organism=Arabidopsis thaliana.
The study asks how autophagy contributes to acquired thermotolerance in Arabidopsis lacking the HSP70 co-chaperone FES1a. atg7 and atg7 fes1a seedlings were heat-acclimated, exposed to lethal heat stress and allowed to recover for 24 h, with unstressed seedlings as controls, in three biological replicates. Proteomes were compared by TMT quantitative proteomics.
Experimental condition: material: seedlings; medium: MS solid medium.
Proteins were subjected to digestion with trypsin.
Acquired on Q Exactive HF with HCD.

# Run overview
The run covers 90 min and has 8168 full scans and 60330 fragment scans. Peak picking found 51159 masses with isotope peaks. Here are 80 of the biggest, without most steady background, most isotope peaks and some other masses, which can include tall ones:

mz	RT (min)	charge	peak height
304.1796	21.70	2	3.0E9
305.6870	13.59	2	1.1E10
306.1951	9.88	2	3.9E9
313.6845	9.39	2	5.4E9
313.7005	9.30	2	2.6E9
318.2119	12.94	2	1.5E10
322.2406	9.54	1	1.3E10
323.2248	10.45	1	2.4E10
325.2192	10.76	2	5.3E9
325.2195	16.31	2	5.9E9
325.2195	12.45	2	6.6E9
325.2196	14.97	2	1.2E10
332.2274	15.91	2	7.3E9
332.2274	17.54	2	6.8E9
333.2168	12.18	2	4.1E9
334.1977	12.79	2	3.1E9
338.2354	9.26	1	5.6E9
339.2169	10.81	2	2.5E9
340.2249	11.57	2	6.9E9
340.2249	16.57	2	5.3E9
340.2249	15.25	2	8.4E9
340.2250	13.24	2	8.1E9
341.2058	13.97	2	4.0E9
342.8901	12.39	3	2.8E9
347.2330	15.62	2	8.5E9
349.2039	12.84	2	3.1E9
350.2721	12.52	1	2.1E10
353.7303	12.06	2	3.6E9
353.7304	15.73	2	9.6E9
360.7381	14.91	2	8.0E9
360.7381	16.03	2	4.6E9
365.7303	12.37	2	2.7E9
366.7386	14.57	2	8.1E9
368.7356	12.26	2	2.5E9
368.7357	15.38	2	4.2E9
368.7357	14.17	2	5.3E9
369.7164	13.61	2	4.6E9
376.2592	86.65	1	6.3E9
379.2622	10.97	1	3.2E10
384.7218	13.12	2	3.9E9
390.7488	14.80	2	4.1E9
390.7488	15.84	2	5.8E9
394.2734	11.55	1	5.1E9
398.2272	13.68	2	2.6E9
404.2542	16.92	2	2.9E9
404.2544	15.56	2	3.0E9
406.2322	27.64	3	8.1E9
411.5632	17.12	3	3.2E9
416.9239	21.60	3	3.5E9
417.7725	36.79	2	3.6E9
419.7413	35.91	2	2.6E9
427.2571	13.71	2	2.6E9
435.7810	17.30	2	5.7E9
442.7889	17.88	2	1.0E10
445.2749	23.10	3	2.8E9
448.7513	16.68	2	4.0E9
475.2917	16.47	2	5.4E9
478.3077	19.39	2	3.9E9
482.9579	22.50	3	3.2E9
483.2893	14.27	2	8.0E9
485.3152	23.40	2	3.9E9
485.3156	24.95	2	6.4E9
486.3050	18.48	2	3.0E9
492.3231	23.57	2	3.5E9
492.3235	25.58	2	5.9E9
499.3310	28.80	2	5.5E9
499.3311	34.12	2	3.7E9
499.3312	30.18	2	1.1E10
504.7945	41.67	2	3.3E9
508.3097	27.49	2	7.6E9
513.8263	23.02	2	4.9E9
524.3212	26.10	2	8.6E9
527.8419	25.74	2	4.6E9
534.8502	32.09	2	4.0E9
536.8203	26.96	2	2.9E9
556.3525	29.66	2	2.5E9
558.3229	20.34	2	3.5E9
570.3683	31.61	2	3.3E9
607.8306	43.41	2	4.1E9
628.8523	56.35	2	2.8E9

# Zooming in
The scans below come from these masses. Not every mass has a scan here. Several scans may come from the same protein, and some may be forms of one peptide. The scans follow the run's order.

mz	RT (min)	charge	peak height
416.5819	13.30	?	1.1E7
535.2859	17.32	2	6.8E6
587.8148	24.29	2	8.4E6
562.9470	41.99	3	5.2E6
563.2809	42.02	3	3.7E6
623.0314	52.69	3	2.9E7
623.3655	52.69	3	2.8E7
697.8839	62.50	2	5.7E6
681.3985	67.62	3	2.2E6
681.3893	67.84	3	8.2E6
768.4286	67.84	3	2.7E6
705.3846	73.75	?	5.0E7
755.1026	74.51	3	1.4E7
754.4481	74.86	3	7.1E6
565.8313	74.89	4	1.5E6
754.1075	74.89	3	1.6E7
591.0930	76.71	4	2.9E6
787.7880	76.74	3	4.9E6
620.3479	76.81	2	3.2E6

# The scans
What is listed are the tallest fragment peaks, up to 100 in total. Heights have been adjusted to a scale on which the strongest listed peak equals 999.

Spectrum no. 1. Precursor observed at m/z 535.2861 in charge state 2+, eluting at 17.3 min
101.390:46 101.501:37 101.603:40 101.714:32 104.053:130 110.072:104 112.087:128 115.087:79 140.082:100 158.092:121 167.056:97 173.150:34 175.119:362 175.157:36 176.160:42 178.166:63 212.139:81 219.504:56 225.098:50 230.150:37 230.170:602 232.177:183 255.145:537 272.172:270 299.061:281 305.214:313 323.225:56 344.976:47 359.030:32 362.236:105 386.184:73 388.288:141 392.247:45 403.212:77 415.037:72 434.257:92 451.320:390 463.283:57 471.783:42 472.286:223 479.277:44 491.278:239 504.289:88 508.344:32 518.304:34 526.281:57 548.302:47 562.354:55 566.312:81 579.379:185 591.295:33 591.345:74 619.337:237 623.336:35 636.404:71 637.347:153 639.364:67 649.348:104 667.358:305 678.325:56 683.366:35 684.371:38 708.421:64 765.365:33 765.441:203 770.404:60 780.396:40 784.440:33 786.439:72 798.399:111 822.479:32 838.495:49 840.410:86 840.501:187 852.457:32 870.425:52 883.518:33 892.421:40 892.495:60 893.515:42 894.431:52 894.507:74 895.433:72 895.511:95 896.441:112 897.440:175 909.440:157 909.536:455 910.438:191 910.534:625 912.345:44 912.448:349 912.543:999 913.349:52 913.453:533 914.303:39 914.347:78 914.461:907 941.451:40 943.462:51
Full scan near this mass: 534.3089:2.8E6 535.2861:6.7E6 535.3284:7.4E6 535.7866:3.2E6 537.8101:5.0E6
Best candidate: (tmtpro)-SSSTMPR
Conf.: 99%
Peak annotations:
- y1, 175.119
- y2, 272.172
- y3, 403.212
- y5, 591.295
- y6, 678.325
- b1, 392.247
- b2, 479.277
- b3, 566.312
- b4, 667.358
- b5, 798.399
- y1-NH3, 158.092
- y2-NH3, 255.145
- y3-NH3, 386.184
- b3-H2O, 548.302
- b4-H2O, 649.348
- a4, 639.364
- a5, 770.404
- prec-H2O++, 526.281
- imm(M), 104.053
- imm(R-NH3), 112.087
- tag ion, 305.214

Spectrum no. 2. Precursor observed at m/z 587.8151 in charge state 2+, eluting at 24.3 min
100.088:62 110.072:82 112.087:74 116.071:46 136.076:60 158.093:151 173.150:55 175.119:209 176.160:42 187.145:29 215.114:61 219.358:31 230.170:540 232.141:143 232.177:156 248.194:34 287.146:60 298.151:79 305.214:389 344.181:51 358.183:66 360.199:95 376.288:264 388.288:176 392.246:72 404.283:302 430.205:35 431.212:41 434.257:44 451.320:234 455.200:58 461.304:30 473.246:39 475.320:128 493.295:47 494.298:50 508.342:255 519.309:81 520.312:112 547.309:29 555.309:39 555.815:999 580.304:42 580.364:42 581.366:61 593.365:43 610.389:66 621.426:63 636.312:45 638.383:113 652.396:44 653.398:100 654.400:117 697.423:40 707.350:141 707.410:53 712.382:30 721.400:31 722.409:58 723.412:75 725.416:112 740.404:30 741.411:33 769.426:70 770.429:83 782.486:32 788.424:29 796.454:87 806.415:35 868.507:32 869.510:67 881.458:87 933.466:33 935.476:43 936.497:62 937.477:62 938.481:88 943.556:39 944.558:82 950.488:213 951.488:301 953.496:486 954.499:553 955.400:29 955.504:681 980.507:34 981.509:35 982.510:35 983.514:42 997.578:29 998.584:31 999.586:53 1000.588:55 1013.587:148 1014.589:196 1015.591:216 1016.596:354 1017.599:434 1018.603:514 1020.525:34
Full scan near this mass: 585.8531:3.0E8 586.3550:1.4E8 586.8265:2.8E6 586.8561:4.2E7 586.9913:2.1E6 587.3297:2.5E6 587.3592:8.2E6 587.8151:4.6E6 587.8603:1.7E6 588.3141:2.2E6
Best candidate: (tmtpro)-VAYSAM(ox)GR
Conf.: 90%
Peak annotations:
- y1, 175.119
- y2, 232.141
- b1, 404.283
- b2, 475.320
- b3, 638.383
- b4, 725.416
- b5, 796.454
- y1-NH3, 158.093
- y2-NH3, 215.114
- y5-CH4SO, 473.246
- y6-CH4SO, 636.312
- y7-CH4SO, 707.350
- b4-H2O, 707.410
- a1, 376.288
- a3, 610.389
- a4, 697.423
- prec-CH4SO++, 555.815
- imm(R-NH3), 112.087
- imm(Y), 136.076
- tag ion, 305.214

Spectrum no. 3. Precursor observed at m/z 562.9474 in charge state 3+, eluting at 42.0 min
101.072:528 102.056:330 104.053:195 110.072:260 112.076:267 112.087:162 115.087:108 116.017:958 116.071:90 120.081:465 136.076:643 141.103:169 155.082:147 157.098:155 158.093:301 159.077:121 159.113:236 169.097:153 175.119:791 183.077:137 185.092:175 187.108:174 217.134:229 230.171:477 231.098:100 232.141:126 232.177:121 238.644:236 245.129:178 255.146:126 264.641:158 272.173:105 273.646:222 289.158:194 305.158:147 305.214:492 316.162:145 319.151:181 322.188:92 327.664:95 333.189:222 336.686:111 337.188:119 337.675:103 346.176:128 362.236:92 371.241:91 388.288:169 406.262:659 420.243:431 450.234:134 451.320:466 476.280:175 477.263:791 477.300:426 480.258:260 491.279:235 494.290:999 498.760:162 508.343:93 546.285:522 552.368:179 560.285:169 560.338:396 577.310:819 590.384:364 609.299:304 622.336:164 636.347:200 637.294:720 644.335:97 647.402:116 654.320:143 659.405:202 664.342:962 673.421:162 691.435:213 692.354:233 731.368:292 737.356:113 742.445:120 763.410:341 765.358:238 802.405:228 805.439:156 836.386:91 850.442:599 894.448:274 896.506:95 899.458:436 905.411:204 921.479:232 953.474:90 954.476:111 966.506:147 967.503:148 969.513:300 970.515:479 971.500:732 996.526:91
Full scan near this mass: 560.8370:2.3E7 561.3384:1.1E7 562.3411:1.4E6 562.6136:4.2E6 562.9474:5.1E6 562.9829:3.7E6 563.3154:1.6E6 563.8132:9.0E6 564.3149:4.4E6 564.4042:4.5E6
Best candidate: (tmtpro)-DGC(cam)QASVSPFTGR isolated at M+1
Conf.: 99%
Peak annotations:
- y1, 175.119
- y2, 232.141
- y3, 333.189
- y4, 480.258
- y5, 577.310
- y5++, 289.158
- y6, 664.342
- y7, 763.410
- y8, 850.442
- y9, 921.479
- b1, 420.243
- b2, 477.263
- b3, 637.294
- b4, 765.358
- b5, 836.386
- y1-NH3, 158.093
- y3-NH3, 316.162
- y5-NH3, 560.285
- b6-H2O, 905.411
- a3, 609.299
- a4, 737.356
- internal PFT, 346.176
- imm(Q), 101.072
- imm(R-NH3), 112.087
- imm(F), 120.081
- tag ion, 305.214

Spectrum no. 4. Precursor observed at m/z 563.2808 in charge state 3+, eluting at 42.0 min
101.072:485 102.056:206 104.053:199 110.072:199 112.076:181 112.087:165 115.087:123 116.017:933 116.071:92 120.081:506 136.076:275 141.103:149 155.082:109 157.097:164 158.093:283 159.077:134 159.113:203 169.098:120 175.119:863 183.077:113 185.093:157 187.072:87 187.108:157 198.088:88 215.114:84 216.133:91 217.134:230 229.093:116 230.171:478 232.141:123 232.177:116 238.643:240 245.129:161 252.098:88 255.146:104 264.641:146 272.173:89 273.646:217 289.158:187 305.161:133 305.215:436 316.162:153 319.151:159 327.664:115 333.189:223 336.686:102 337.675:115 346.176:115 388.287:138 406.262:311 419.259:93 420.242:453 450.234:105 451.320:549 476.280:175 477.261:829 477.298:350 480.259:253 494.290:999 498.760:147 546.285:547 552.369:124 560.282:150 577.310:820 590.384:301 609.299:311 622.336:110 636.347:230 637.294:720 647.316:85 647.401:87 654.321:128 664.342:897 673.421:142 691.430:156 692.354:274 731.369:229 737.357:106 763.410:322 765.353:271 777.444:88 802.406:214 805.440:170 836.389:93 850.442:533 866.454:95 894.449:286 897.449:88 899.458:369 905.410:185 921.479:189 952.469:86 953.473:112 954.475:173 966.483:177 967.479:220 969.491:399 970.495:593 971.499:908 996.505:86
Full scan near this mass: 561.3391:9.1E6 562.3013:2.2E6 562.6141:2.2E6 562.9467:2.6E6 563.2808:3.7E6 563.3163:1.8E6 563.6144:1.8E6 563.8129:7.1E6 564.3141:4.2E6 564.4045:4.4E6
Best candidate: (tmtpro)-DGC(cam)QASVSPFTGR isolated at M+2
Conf.: 99%
Peak annotations:
- y1, 175.119
- y2, 232.141
- y3, 333.189
- y4, 480.259
- y5, 577.310
- y5++, 289.158
- y6, 664.342
- y7, 763.410
- y8, 850.442
- y9, 921.479
- b1, 420.242
- b2, 477.261
- b3, 637.294
- b4, 765.353
- b5, 836.389
- y1-NH3, 158.093
- y2-NH3, 215.114
- y3-NH3, 316.162
- y5-NH3, 560.282
- y6-NH3, 647.316
- b6-H2O, 905.410
- a3, 609.299
- a4, 737.357
- internal PFT, 346.176
- imm(Q), 101.072
- imm(R-NH3), 112.087
- imm(F), 120.081
- tag ion, 305.215

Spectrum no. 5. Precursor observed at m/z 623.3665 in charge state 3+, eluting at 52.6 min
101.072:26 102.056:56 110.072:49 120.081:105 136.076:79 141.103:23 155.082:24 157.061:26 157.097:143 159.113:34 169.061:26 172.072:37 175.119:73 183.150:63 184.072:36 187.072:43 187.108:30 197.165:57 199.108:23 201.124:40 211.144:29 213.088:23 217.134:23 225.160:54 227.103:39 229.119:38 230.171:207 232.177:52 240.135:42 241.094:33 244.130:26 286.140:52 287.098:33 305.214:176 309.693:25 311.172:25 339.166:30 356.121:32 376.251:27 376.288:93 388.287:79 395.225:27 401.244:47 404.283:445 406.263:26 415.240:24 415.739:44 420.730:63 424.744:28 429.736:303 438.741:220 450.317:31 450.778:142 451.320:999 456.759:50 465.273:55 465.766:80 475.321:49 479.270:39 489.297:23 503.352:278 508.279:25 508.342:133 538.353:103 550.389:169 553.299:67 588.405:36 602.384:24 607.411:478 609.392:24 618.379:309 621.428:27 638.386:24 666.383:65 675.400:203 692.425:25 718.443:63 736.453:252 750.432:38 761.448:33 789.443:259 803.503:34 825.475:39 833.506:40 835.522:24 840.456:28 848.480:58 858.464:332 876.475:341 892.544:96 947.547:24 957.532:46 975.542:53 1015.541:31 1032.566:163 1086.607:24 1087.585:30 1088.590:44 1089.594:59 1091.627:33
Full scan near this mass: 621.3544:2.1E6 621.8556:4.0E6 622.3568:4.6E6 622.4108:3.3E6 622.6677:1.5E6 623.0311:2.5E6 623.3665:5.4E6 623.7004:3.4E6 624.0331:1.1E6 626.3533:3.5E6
Best candidate: (tmtpro)-VVDGNSVGVEGVK(tmtpro) isolated at M+1
Conf.: 99%
Peak annotations:
- y1, 451.320
- y2, 550.389
- y3, 607.411
- y4, 736.453
- y5, 835.522
- y6, 892.544
- b1, 404.283
- b2, 503.352
- b3, 618.379
- b4, 675.400
- b5, 789.443
- b6, 876.475
- b7, 975.542
- b8, 1032.566
- y4-H2O, 718.443
- b6-H2O, 858.464
- b7-H2O, 957.532
- b8-NH3, 1015.541
- a1, 376.288
- a5, 761.448
- a6, 848.480
- a7, 947.547
- internal VG, 157.097
- internal SV-CO, 159.113
- internal EG-H2O, 169.061
- internal GN, 172.072
- internal EG, 187.072
- internal SV, 187.108
- internal VE-CO, 201.124
- internal VE, 229.119
- internal SVG, 244.130
- internal GVE, 286.140
- internal DGN, 287.098
- imm(E), 102.056
- tag ion, 305.214

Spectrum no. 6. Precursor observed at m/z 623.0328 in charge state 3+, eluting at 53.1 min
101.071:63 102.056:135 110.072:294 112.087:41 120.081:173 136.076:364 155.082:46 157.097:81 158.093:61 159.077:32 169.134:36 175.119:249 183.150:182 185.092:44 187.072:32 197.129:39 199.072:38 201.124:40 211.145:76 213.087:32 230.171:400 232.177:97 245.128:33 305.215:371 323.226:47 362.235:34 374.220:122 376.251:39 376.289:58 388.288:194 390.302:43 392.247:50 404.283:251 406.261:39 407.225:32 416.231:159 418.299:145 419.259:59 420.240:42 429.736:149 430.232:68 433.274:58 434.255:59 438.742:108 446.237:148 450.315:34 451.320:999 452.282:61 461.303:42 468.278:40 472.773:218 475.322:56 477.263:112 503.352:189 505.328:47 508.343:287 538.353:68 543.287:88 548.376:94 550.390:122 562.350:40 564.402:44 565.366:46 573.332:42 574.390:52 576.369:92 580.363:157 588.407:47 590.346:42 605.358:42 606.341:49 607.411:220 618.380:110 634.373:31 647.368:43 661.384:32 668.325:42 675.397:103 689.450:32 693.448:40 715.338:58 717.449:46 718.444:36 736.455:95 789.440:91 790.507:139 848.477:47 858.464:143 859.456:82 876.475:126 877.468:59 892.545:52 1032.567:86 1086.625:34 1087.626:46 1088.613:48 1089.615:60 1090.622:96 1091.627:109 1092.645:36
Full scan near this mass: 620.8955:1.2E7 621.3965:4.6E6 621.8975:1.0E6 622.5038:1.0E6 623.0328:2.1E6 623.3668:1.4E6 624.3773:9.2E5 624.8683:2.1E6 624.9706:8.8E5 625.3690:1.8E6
Best candidate: (tmtpro)-VVDGNSVGVEGVK(tmtpro)
Conf.: 99%
Peak annotations:
- y1, 451.320
- y2, 550.390
- y3, 607.411
- y4, 736.455
- y6, 892.545
- b1, 404.283
- b2, 503.352
- b3, 618.380
- b4, 675.397
- b5, 789.440
- b6, 876.475
- b8, 1032.567
- y4-H2O, 718.444
- b6-H2O, 858.464
- b6-NH3, 859.456
- a1, 376.289
- a6, 848.477
- imm(E), 102.056
- tag ion, 305.215

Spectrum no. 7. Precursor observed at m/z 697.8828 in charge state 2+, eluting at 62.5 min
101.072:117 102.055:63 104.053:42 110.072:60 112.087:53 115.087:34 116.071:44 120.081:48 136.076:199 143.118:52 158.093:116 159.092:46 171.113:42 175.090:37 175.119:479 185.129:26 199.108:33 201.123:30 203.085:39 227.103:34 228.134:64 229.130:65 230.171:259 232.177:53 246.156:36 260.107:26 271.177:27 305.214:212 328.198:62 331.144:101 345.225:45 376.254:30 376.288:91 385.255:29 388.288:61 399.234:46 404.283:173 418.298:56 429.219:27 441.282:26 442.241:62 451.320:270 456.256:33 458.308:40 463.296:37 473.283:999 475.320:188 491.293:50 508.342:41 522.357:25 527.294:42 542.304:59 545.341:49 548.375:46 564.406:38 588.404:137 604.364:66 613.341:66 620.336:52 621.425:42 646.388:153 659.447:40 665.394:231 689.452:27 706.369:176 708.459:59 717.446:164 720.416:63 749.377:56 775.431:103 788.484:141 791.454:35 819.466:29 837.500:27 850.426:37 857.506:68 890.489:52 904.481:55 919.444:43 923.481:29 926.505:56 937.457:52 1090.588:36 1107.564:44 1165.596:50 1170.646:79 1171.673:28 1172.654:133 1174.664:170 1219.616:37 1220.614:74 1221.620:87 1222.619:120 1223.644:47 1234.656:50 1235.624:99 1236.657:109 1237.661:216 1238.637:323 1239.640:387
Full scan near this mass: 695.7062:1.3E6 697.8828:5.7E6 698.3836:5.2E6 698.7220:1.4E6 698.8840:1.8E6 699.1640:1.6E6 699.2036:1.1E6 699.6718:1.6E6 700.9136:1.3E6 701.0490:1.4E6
Best candidate: (tmtpro)-WEETSLGIR
Conf.: 99%
Peak annotations:
- y1, 175.119
- y3, 345.225
- y4, 458.308
- y5, 545.341
- y6, 646.388
- y7, 775.431
- y8, 904.481
- b1, 491.293
- b2, 620.336
- b3, 749.377
- b4, 850.426
- b5, 937.457
- b7, 1107.564
- y1-NH3, 158.093
- y2-NH3, 271.177
- y3-NH3, 328.198
- y4-NH3, 441.282
- b5-H2O, 919.444
- a1, 463.296
- imm(E), 102.055
- imm(R-NH3), 112.087
- imm(W), 159.092
- tag ion, 305.214
Likely also present: (tmtpro)-SAQDIALADLAPTHPIR/3 at m/z 698.40, with y3 385.255, b4 706.369, y6 720.416, y7 791.454, b6 890.489

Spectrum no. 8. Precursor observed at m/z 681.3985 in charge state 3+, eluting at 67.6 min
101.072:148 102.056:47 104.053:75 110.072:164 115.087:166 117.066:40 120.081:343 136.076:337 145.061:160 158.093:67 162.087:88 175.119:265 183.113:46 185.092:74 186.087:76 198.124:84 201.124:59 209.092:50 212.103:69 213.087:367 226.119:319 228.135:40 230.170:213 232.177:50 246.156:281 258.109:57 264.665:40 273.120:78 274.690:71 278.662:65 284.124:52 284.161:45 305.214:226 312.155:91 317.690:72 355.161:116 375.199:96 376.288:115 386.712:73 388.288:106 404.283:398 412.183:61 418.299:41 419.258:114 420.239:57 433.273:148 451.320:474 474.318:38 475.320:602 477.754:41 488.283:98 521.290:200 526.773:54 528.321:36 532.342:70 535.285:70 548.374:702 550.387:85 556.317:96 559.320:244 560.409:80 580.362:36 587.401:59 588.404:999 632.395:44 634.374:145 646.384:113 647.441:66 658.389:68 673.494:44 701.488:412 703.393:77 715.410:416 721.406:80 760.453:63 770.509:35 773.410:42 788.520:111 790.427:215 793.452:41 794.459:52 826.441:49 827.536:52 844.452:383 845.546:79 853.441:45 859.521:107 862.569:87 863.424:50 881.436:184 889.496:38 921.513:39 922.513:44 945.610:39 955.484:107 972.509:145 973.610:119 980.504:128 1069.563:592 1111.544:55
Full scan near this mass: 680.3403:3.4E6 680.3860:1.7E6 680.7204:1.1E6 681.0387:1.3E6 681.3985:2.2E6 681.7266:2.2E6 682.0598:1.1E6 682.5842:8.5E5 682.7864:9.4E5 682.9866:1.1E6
Best candidate: (tmtpro)-VALLSGQPQEGVAIEAR
Conf.: 90%
Peak annotations:
- y1, 175.119
- y2, 246.156
- y3, 375.199
- y4, 488.283
- y5, 559.320
- y6, 658.389
- y7, 715.410
- y8, 844.452
- y9, 972.509
- y10, 1069.563
- y10++, 535.285
- b1, 404.283
- b2, 475.320
- b3, 588.404
- b4, 701.488
- b5, 788.520
- b6, 845.546
- y1-NH3, 158.093
- y8-H2O, 826.441
- y9-NH3, 955.484
- y9-H2O++, 477.754
- y10-NH3++, 526.773
- b5-H2O, 770.509
- b6-H2O, 827.536
- a1, 376.288
- a3, 560.409
- a4, 673.494
- internal SG-CO, 117.066
- internal SG, 145.061
- internal LS-H2O, 183.113
- internal GQ, 186.087
- internal QP-CO, 198.124
- internal LS, 201.124
- internal QP, 226.119
- internal GVA, 228.135
- internal QE, 258.109
- internal SGQ, 273.120
- internal PQE, 355.161
- internal PQEG, 412.183
- imm(Q), 101.072
- imm(E), 102.056
- tag ion, 305.214

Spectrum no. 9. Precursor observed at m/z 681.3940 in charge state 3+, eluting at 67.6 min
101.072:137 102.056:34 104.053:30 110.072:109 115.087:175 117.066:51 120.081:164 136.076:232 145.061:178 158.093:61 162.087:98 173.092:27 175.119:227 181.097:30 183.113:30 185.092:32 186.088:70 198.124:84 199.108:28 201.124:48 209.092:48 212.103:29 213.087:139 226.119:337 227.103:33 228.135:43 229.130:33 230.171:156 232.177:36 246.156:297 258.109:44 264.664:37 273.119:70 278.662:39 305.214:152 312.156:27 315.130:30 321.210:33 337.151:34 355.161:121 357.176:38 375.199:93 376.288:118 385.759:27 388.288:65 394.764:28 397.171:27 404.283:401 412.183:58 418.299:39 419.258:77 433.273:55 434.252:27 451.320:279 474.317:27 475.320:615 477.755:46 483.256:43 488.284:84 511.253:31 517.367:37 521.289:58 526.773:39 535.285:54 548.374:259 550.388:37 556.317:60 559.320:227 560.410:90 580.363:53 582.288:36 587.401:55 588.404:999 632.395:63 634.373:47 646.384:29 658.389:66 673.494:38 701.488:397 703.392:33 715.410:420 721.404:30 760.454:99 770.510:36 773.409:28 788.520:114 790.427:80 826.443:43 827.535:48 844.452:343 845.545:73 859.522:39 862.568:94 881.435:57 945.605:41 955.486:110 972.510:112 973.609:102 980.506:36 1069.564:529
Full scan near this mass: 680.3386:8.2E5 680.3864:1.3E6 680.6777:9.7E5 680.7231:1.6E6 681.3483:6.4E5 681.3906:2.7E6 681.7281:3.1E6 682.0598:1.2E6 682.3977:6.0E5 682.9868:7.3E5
The same precursor as scan 8 and at about the same time. Shared peaks include that scan's y4, y5, y6, y7, y8, y9, y10 and y10++.
Best candidate: (tmtpro)-VALLSGQPQEGVAIEAR
Conf.: 99%
Peak annotations:
- y1, 175.119
- y2, 246.156
- y3, 375.199
- y4, 488.284
- y5, 559.320
- y6, 658.389
- y7, 715.410
- y8, 844.452
- y9, 972.510
- y10, 1069.564
- y10++, 535.285
- b1, 404.283
- b2, 475.320
- b3, 588.404
- b4, 701.488
- b5, 788.520
- b6, 845.545
- b7, 973.609
- y1-NH3, 158.093
- y2-NH3, 229.130
- y8-H2O, 826.443
- y9-NH3, 955.486
- y9-H2O++, 477.755
- y10-NH3++, 526.773
- b5-H2O, 770.510
- b6-H2O, 827.535
- a1, 376.288
- a3, 560.410
- a4, 673.494
- a7, 945.605
- internal SG-CO, 117.066
- internal SG, 145.061
- internal LS-H2O, 183.113
- internal GQ, 186.088
- internal QP-CO, 198.124
- internal LS, 201.124
- internal QP, 226.119
- internal GVA, 228.135
- internal QE, 258.109
- internal SGQ, 273.119
- internal QEG, 315.130
- internal PQE-H2O, 337.151
- internal PQE, 355.161
- internal EGVA, 357.176
- internal PQEG, 412.183
- internal PQEGV, 511.253
- internal PQEGVA, 582.288
- imm(Q), 101.072
- imm(E), 102.056
- tag ion, 305.214
Likely also present: (tmtpro)-DTLSC(cam)VMAPDVPK(tmtpro)/3 at m/z 681.04, with y1 451.320, b2 521.289, y2 548.374, b3 634.373, b4 721.404, y5 859.522, b5 881.435, b6 980.506

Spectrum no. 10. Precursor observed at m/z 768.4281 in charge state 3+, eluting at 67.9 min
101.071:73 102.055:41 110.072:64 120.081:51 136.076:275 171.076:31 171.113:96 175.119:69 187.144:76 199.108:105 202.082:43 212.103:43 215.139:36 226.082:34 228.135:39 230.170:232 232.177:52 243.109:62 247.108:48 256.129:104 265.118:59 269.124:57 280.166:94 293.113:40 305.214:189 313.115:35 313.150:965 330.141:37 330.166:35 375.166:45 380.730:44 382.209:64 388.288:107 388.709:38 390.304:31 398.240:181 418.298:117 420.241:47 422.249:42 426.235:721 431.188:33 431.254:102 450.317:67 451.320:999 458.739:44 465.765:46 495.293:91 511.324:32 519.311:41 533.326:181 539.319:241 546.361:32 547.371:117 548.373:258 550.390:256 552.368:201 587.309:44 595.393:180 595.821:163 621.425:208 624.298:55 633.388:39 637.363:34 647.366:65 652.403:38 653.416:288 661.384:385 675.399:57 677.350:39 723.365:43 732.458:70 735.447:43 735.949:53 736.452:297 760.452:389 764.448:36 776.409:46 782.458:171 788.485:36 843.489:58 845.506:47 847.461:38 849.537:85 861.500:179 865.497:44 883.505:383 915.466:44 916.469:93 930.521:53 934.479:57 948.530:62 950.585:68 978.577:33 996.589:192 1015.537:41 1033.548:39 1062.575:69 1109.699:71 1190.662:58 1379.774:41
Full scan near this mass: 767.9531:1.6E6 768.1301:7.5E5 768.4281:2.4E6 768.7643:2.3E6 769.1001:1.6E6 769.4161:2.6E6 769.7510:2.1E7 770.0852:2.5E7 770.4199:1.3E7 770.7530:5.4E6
Best candidate: (tmtpro)-LDQVTSNQYTIDAVK(tmtpro)
Conf.: 99%
Peak annotations:
- y1, 451.320
- y2, 550.390
- y3, 621.425
- y4, 736.452
- y5, 849.537
- y6, 950.585
- b1, 418.298
- b2, 533.326
- b3, 661.384
- b4, 760.452
- b5, 861.500
- b6, 948.530
- b7, 1062.575
- b5-H2O, 843.489
- b6-H2O, 930.521
- a1, 390.304
- a3, 633.388
- a4, 732.458
- internal SNQ, 330.141
- internal TID, 330.166
- internal TSNQ, 431.188
- imm(Q), 101.071
- imm(Y), 136.076
- tag ion, 305.214

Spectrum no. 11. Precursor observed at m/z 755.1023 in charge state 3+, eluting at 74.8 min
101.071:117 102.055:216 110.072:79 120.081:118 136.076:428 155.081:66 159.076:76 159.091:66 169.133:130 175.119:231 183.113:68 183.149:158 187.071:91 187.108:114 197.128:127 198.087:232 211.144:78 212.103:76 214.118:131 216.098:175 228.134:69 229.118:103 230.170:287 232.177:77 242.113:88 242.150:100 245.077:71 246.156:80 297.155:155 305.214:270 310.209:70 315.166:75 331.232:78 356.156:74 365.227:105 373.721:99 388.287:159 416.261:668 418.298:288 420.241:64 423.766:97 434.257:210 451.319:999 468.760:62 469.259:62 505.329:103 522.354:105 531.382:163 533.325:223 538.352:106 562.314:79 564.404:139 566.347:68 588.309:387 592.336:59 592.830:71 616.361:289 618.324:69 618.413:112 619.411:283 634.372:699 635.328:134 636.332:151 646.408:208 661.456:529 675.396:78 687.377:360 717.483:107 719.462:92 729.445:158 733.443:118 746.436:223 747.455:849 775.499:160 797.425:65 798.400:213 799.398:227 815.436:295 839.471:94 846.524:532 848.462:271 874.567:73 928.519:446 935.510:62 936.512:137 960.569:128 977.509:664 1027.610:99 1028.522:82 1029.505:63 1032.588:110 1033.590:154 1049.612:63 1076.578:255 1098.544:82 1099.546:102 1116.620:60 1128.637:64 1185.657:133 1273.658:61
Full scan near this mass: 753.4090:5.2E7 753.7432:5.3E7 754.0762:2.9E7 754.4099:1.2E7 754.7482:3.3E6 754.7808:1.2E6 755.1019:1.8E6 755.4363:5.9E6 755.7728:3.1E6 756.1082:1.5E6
Best candidate: (tmtpro)-LSLVEGEPVLGEN(deam)PAK(tmtpro) isolated at M+2
Conf.: 90%
Peak annotations:
- y1, 451.319
- y2, 522.354
- y3, 619.411
- y3++, 310.209
- y7, 1033.590
- b1, 418.298
- b2, 505.329
- b3, 618.413
- b4, 717.483
- b5, 846.524
- b7, 1032.588
- imm(E), 102.055
- tag ion, 305.214

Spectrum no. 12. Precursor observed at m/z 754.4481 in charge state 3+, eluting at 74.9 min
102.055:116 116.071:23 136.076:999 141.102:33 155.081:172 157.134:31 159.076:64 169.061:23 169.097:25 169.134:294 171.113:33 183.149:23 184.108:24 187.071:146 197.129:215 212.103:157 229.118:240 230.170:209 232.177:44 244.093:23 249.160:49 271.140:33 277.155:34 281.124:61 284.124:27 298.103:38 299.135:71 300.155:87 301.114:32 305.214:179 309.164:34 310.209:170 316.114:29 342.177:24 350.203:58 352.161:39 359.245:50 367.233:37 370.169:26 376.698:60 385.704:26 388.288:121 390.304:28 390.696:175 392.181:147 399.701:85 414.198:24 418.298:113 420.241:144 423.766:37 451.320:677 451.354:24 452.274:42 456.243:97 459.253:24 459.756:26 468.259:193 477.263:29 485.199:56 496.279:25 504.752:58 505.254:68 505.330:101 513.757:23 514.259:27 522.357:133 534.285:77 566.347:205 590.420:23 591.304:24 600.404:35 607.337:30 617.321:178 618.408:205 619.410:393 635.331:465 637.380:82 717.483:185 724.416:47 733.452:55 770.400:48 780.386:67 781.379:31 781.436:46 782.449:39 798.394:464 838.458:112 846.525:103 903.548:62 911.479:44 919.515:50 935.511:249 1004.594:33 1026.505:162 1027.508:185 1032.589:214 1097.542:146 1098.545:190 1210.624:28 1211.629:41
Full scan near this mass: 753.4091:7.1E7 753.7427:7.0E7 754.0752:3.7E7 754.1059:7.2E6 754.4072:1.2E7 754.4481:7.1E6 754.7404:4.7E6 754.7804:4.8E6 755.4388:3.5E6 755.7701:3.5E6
Best candidate: (tmtpro)-LSLVEGEPVLGENPAK(tmtpro) isolated at M+1
Conf.: 90%
Peak annotations:
- y1, 451.320
- y2, 522.357
- y3, 619.410
- y3++, 310.209
- y4, 733.452
- y4++, 367.233
- y6, 919.515
- b1, 418.298
- b2, 505.330
- b3, 618.408
- b4, 717.483
- b5, 846.525
- b6, 903.548
- b7, 1032.589
- b3-H2O, 600.404
- a1, 390.304
- a3, 590.420
- a7, 1004.594
- internal GEP, 284.124
- internal EGE-H2O, 298.103
- internal LGE, 300.155
- internal GEN, 301.114
- internal EGE, 316.114
- internal LGEN, 414.198
- internal PVLGE, 496.279
- imm(E), 102.055
- tag ion, 305.214

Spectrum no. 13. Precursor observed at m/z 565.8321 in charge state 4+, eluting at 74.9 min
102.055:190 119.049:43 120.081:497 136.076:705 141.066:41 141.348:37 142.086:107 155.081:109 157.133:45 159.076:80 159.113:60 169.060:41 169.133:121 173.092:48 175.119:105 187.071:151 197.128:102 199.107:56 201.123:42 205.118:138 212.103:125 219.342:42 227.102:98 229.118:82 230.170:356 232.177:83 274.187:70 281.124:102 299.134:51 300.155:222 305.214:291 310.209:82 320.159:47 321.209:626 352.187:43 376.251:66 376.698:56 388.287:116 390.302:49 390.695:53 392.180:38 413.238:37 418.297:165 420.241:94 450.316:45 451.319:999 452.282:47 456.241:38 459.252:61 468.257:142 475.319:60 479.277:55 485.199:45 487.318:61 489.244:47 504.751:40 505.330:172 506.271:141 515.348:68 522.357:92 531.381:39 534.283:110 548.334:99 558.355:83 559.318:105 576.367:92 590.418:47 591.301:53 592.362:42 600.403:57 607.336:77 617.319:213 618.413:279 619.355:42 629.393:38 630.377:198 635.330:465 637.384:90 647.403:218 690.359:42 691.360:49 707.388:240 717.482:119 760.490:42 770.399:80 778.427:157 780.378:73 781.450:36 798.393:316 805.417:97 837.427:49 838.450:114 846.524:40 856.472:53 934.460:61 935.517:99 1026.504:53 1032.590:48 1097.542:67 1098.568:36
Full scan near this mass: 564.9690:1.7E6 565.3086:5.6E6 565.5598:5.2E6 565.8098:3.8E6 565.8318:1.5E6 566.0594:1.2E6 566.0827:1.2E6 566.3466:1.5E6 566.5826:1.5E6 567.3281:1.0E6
Best candidate: (tmtpro)-LSLVEGEPVLGENPAK(tmtpro)
Conf.: 99%
Peak annotations:
- y1, 451.319
- y2, 522.357
- y3++, 310.209
- b1, 418.297
- b2, 505.330
- b3, 618.413
- b4, 717.482
- b5, 846.524
- b7, 1032.590
- b2-H2O, 487.318
- b3-H2O, 600.403
- a1, 390.302
- a3, 590.418
- imm(E), 102.055
- tag ion, 305.214
Likely also present: (tmtpro)-DGGTYIDAILPGGSADK(tmtpro)/4 at m/z 565.31, with b3 534.283, b4 635.330, y3 637.384, b5 798.393, y7 935.517, b7 1026.504, b8 1097.542

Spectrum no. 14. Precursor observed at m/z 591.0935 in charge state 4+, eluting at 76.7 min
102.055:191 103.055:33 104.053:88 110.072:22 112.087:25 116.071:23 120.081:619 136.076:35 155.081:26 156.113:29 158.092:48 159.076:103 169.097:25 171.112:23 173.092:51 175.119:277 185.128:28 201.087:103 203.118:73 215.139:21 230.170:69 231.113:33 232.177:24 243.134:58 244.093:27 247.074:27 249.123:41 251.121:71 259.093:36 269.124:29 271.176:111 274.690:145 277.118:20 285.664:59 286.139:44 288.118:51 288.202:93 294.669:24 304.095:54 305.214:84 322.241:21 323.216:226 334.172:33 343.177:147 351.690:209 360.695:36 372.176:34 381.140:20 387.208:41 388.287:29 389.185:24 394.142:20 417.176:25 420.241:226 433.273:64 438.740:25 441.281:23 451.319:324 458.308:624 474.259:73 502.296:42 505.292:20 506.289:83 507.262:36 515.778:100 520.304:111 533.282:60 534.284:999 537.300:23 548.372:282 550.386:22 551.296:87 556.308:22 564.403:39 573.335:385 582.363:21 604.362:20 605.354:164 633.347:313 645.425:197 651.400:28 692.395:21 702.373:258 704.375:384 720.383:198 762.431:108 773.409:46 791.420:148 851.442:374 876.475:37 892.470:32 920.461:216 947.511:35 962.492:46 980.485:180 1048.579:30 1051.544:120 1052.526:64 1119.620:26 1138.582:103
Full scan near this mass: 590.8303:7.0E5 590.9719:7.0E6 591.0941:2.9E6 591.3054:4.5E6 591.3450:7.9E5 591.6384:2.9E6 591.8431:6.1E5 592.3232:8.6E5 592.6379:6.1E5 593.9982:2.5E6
Best candidate: (tmtpro)-QSIENATALEELLPPK(tmtpro)
Conf.: 99%
Peak annotations:
- y1, 451.319
- y2, 548.372
- y2++, 274.690
- y3, 645.425
- y3++, 323.216
- b1, 433.273
- b2, 520.304
- b4, 762.431
- b5, 876.475
- b6, 947.511
- b2-H2O, 502.296
- imm(E), 102.055
- tag ion, 305.214
Likely also present: (tmtpro)-DNVSAEFMDGILR/3 at m/z 590.97, with y1 175.119, y2 288.202, y4 458.308, b2 534.284, y5 573.335, y6 704.375, b4 720.383, b5 791.420, y7 851.442, b6 920.461, y8 980.485

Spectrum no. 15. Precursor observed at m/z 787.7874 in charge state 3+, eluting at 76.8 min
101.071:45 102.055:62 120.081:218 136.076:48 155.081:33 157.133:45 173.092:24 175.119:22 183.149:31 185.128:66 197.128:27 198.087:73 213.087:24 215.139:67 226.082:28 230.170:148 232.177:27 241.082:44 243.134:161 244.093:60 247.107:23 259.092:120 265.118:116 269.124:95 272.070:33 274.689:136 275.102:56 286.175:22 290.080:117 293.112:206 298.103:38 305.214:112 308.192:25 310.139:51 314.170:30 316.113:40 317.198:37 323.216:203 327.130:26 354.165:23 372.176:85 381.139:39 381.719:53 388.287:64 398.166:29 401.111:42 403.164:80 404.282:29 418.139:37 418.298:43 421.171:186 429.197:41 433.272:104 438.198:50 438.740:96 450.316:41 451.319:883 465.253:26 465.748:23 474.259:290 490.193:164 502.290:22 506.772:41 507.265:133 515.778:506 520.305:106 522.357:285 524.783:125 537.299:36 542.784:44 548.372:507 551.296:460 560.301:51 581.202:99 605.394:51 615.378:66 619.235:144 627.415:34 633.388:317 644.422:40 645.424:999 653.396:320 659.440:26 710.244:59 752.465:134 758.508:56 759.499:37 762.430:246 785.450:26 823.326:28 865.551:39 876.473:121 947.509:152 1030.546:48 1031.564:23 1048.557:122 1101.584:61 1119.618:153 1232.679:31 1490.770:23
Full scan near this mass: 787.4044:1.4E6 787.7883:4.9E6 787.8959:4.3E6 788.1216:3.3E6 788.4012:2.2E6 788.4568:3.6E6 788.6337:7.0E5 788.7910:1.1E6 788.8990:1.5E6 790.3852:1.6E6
Same neutral mass as scan 14, at another charge and at about the same time. Shared peaks include that scan's b4, b5, b6, y1, y2, y2++, y3 and y3++.
Best candidate: (tmtpro)-QSIENATALEELLPPK(tmtpro)
Conf.: 99%
Peak annotations:
- y1, 451.319
- y2, 548.372
- y2++, 274.689
- y3, 645.424
- y3++, 323.216
- y4, 758.508
- b1, 433.272
- b2, 520.305
- b3, 633.388
- b4, 762.430
- b5, 876.473
- b6, 947.509
- b7, 1048.557
- b9, 1232.679
- b11, 1490.770
- y3-H2O, 627.415
- b2-H2O, 502.290
- b3-H2O, 615.378
- b7-H2O, 1030.546
- b8-H2O, 1101.584
- a3, 605.394
- internal AT-H2O, 155.081
- internal AL-CO, 157.133
- internal AT, 173.092
- internal AL, 185.128
- internal IE-CO, 215.139
- internal EN-H2O, 226.082
- internal EE-H2O, 241.082
- internal IE, 243.134
- internal EN, 244.093
- internal EE, 259.092
- internal TAL, 286.175
- internal ALE, 314.170
- internal LEE-H2O, 354.165
- internal LEE, 372.176
- imm(Q), 101.071
- imm(E), 102.055
- tag ion, 305.214

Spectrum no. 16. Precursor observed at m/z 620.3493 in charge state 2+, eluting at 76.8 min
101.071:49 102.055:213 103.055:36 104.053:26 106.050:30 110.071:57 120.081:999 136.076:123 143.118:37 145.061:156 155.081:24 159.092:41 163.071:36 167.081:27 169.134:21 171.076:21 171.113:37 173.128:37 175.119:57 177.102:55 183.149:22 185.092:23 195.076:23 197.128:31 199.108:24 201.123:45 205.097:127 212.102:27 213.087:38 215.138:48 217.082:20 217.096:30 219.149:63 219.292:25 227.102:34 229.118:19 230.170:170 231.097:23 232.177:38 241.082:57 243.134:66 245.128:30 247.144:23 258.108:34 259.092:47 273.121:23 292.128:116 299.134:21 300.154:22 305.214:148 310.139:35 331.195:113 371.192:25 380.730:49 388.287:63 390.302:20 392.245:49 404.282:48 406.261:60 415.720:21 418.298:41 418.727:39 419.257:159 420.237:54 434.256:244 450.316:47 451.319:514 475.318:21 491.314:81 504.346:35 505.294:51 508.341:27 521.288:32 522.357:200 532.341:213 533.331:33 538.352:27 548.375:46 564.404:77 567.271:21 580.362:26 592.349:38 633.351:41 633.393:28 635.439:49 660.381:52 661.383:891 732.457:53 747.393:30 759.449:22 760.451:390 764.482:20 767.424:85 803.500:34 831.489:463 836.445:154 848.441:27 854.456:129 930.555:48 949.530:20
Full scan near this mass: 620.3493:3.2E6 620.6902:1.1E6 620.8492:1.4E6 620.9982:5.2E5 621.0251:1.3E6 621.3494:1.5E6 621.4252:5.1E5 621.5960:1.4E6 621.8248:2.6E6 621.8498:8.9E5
Best candidate: (tmtpro)-NLEVAVFGS
Conf.: 99%
Peak annotations:
- y1, 106.050
- y2, 163.071
- y3, 310.139
- b1, 419.257
- b2, 532.341
- b3, 661.383
- b4, 760.451
- b5, 831.489
- b6, 930.555
- y2-H2O, 145.061
- y3-H2O, 292.128
- a2, 504.346
- a3, 633.393
- a4, 732.457
- internal VA-CO, 143.118
- internal VA, 171.113
- internal FG-CO, 177.102
- internal EV-CO, 201.123
- internal FG, 205.097
- internal LE-CO, 215.138
- internal VF-CO, 219.149
- internal EV, 229.118
- internal LE, 243.134
- internal VF, 247.144
- internal EVA, 300.154
- imm(E), 102.055
- imm(F), 120.081
- tag ion, 305.214

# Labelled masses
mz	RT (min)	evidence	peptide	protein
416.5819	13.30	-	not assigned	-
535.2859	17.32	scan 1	(tmtpro)-SSSTMPR	At1g17200
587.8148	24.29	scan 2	(tmtpro)-VAYSAM(ox)GR	hypothetical protein (A0A7G2EWY5)
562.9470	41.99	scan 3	(tmtpro)-DGC(cam)QASVSPFTGR isolated at M+1	hypothetical protein (A0A7G2EWY5)
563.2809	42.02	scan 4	(tmtpro)-DGC(cam)QASVSPFTGR isolated at M+2	hypothetical protein (A0A7G2EWY5)
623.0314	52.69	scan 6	(tmtpro)-VVDGNSVGVEGVK(tmtpro)	hypothetical protein (A0A7G2EWY5)
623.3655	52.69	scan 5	(tmtpro)-VVDGNSVGVEGVK(tmtpro) isolated at M+1	hypothetical protein (A0A7G2EWY5)
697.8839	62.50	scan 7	(tmtpro)-WEETSLGIR	At1g17200
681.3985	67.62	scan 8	(tmtpro)-VALLSGQPQEGVAIEAR	hypothetical protein (A0A7G2EWY5)
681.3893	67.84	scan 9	(tmtpro)-VALLSGQPQEGVAIEAR	hypothetical protein (A0A7G2EWY5)
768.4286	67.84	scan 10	(tmtpro)-LDQVTSNQYTIDAVK(tmtpro)	hypothetical protein (A0A7G2EWY5)
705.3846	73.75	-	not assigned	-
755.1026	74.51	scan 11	(tmtpro)-LSLVEGEPVLGEN(deam)PAK(tmtpro) isolated at M+2	ABH1
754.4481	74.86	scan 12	(tmtpro)-LSLVEGEPVLGENPAK(tmtpro) isolated at M+1	ABH1
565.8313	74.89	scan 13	(tmtpro)-LSLVEGEPVLGENPAK(tmtpro)	ABH1
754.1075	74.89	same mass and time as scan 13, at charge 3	(tmtpro)-LSLVEGEPVLGENPAK(tmtpro)	ABH1
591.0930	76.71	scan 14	(tmtpro)-QSIENATALEELLPPK(tmtpro)	ABH1
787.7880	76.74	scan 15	(tmtpro)-QSIENATALEELLPPK(tmtpro)	ABH1
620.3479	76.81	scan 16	(tmtpro)-NLEVAVFGS	At1g17200

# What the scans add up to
- Scans 1, 7 and 16: 3 peptides of CASP-like protein 2A1 (At1g17200, Q8VZQ3). These scans cover residues 23-31, 98-104 and 196-204 of its 204 residues.
- Scans 2, 3, 4, 5, 6, 8, 9 and 10: 5 peptides of hypothetical protein (AT9943_LOCUS14298, A0A7G2EWY5). These scans cover residues 371-383, 402-416, 791-803 and 973-997 of its 1230 residues.
- Scans 11, 12, 13, 14 and 15: 2 peptides of Nuclear cap-binding protein subunit 1 (ABH1, Q9SIU2). These scans cover residues 464-479 and 679-694 of its 848 residues.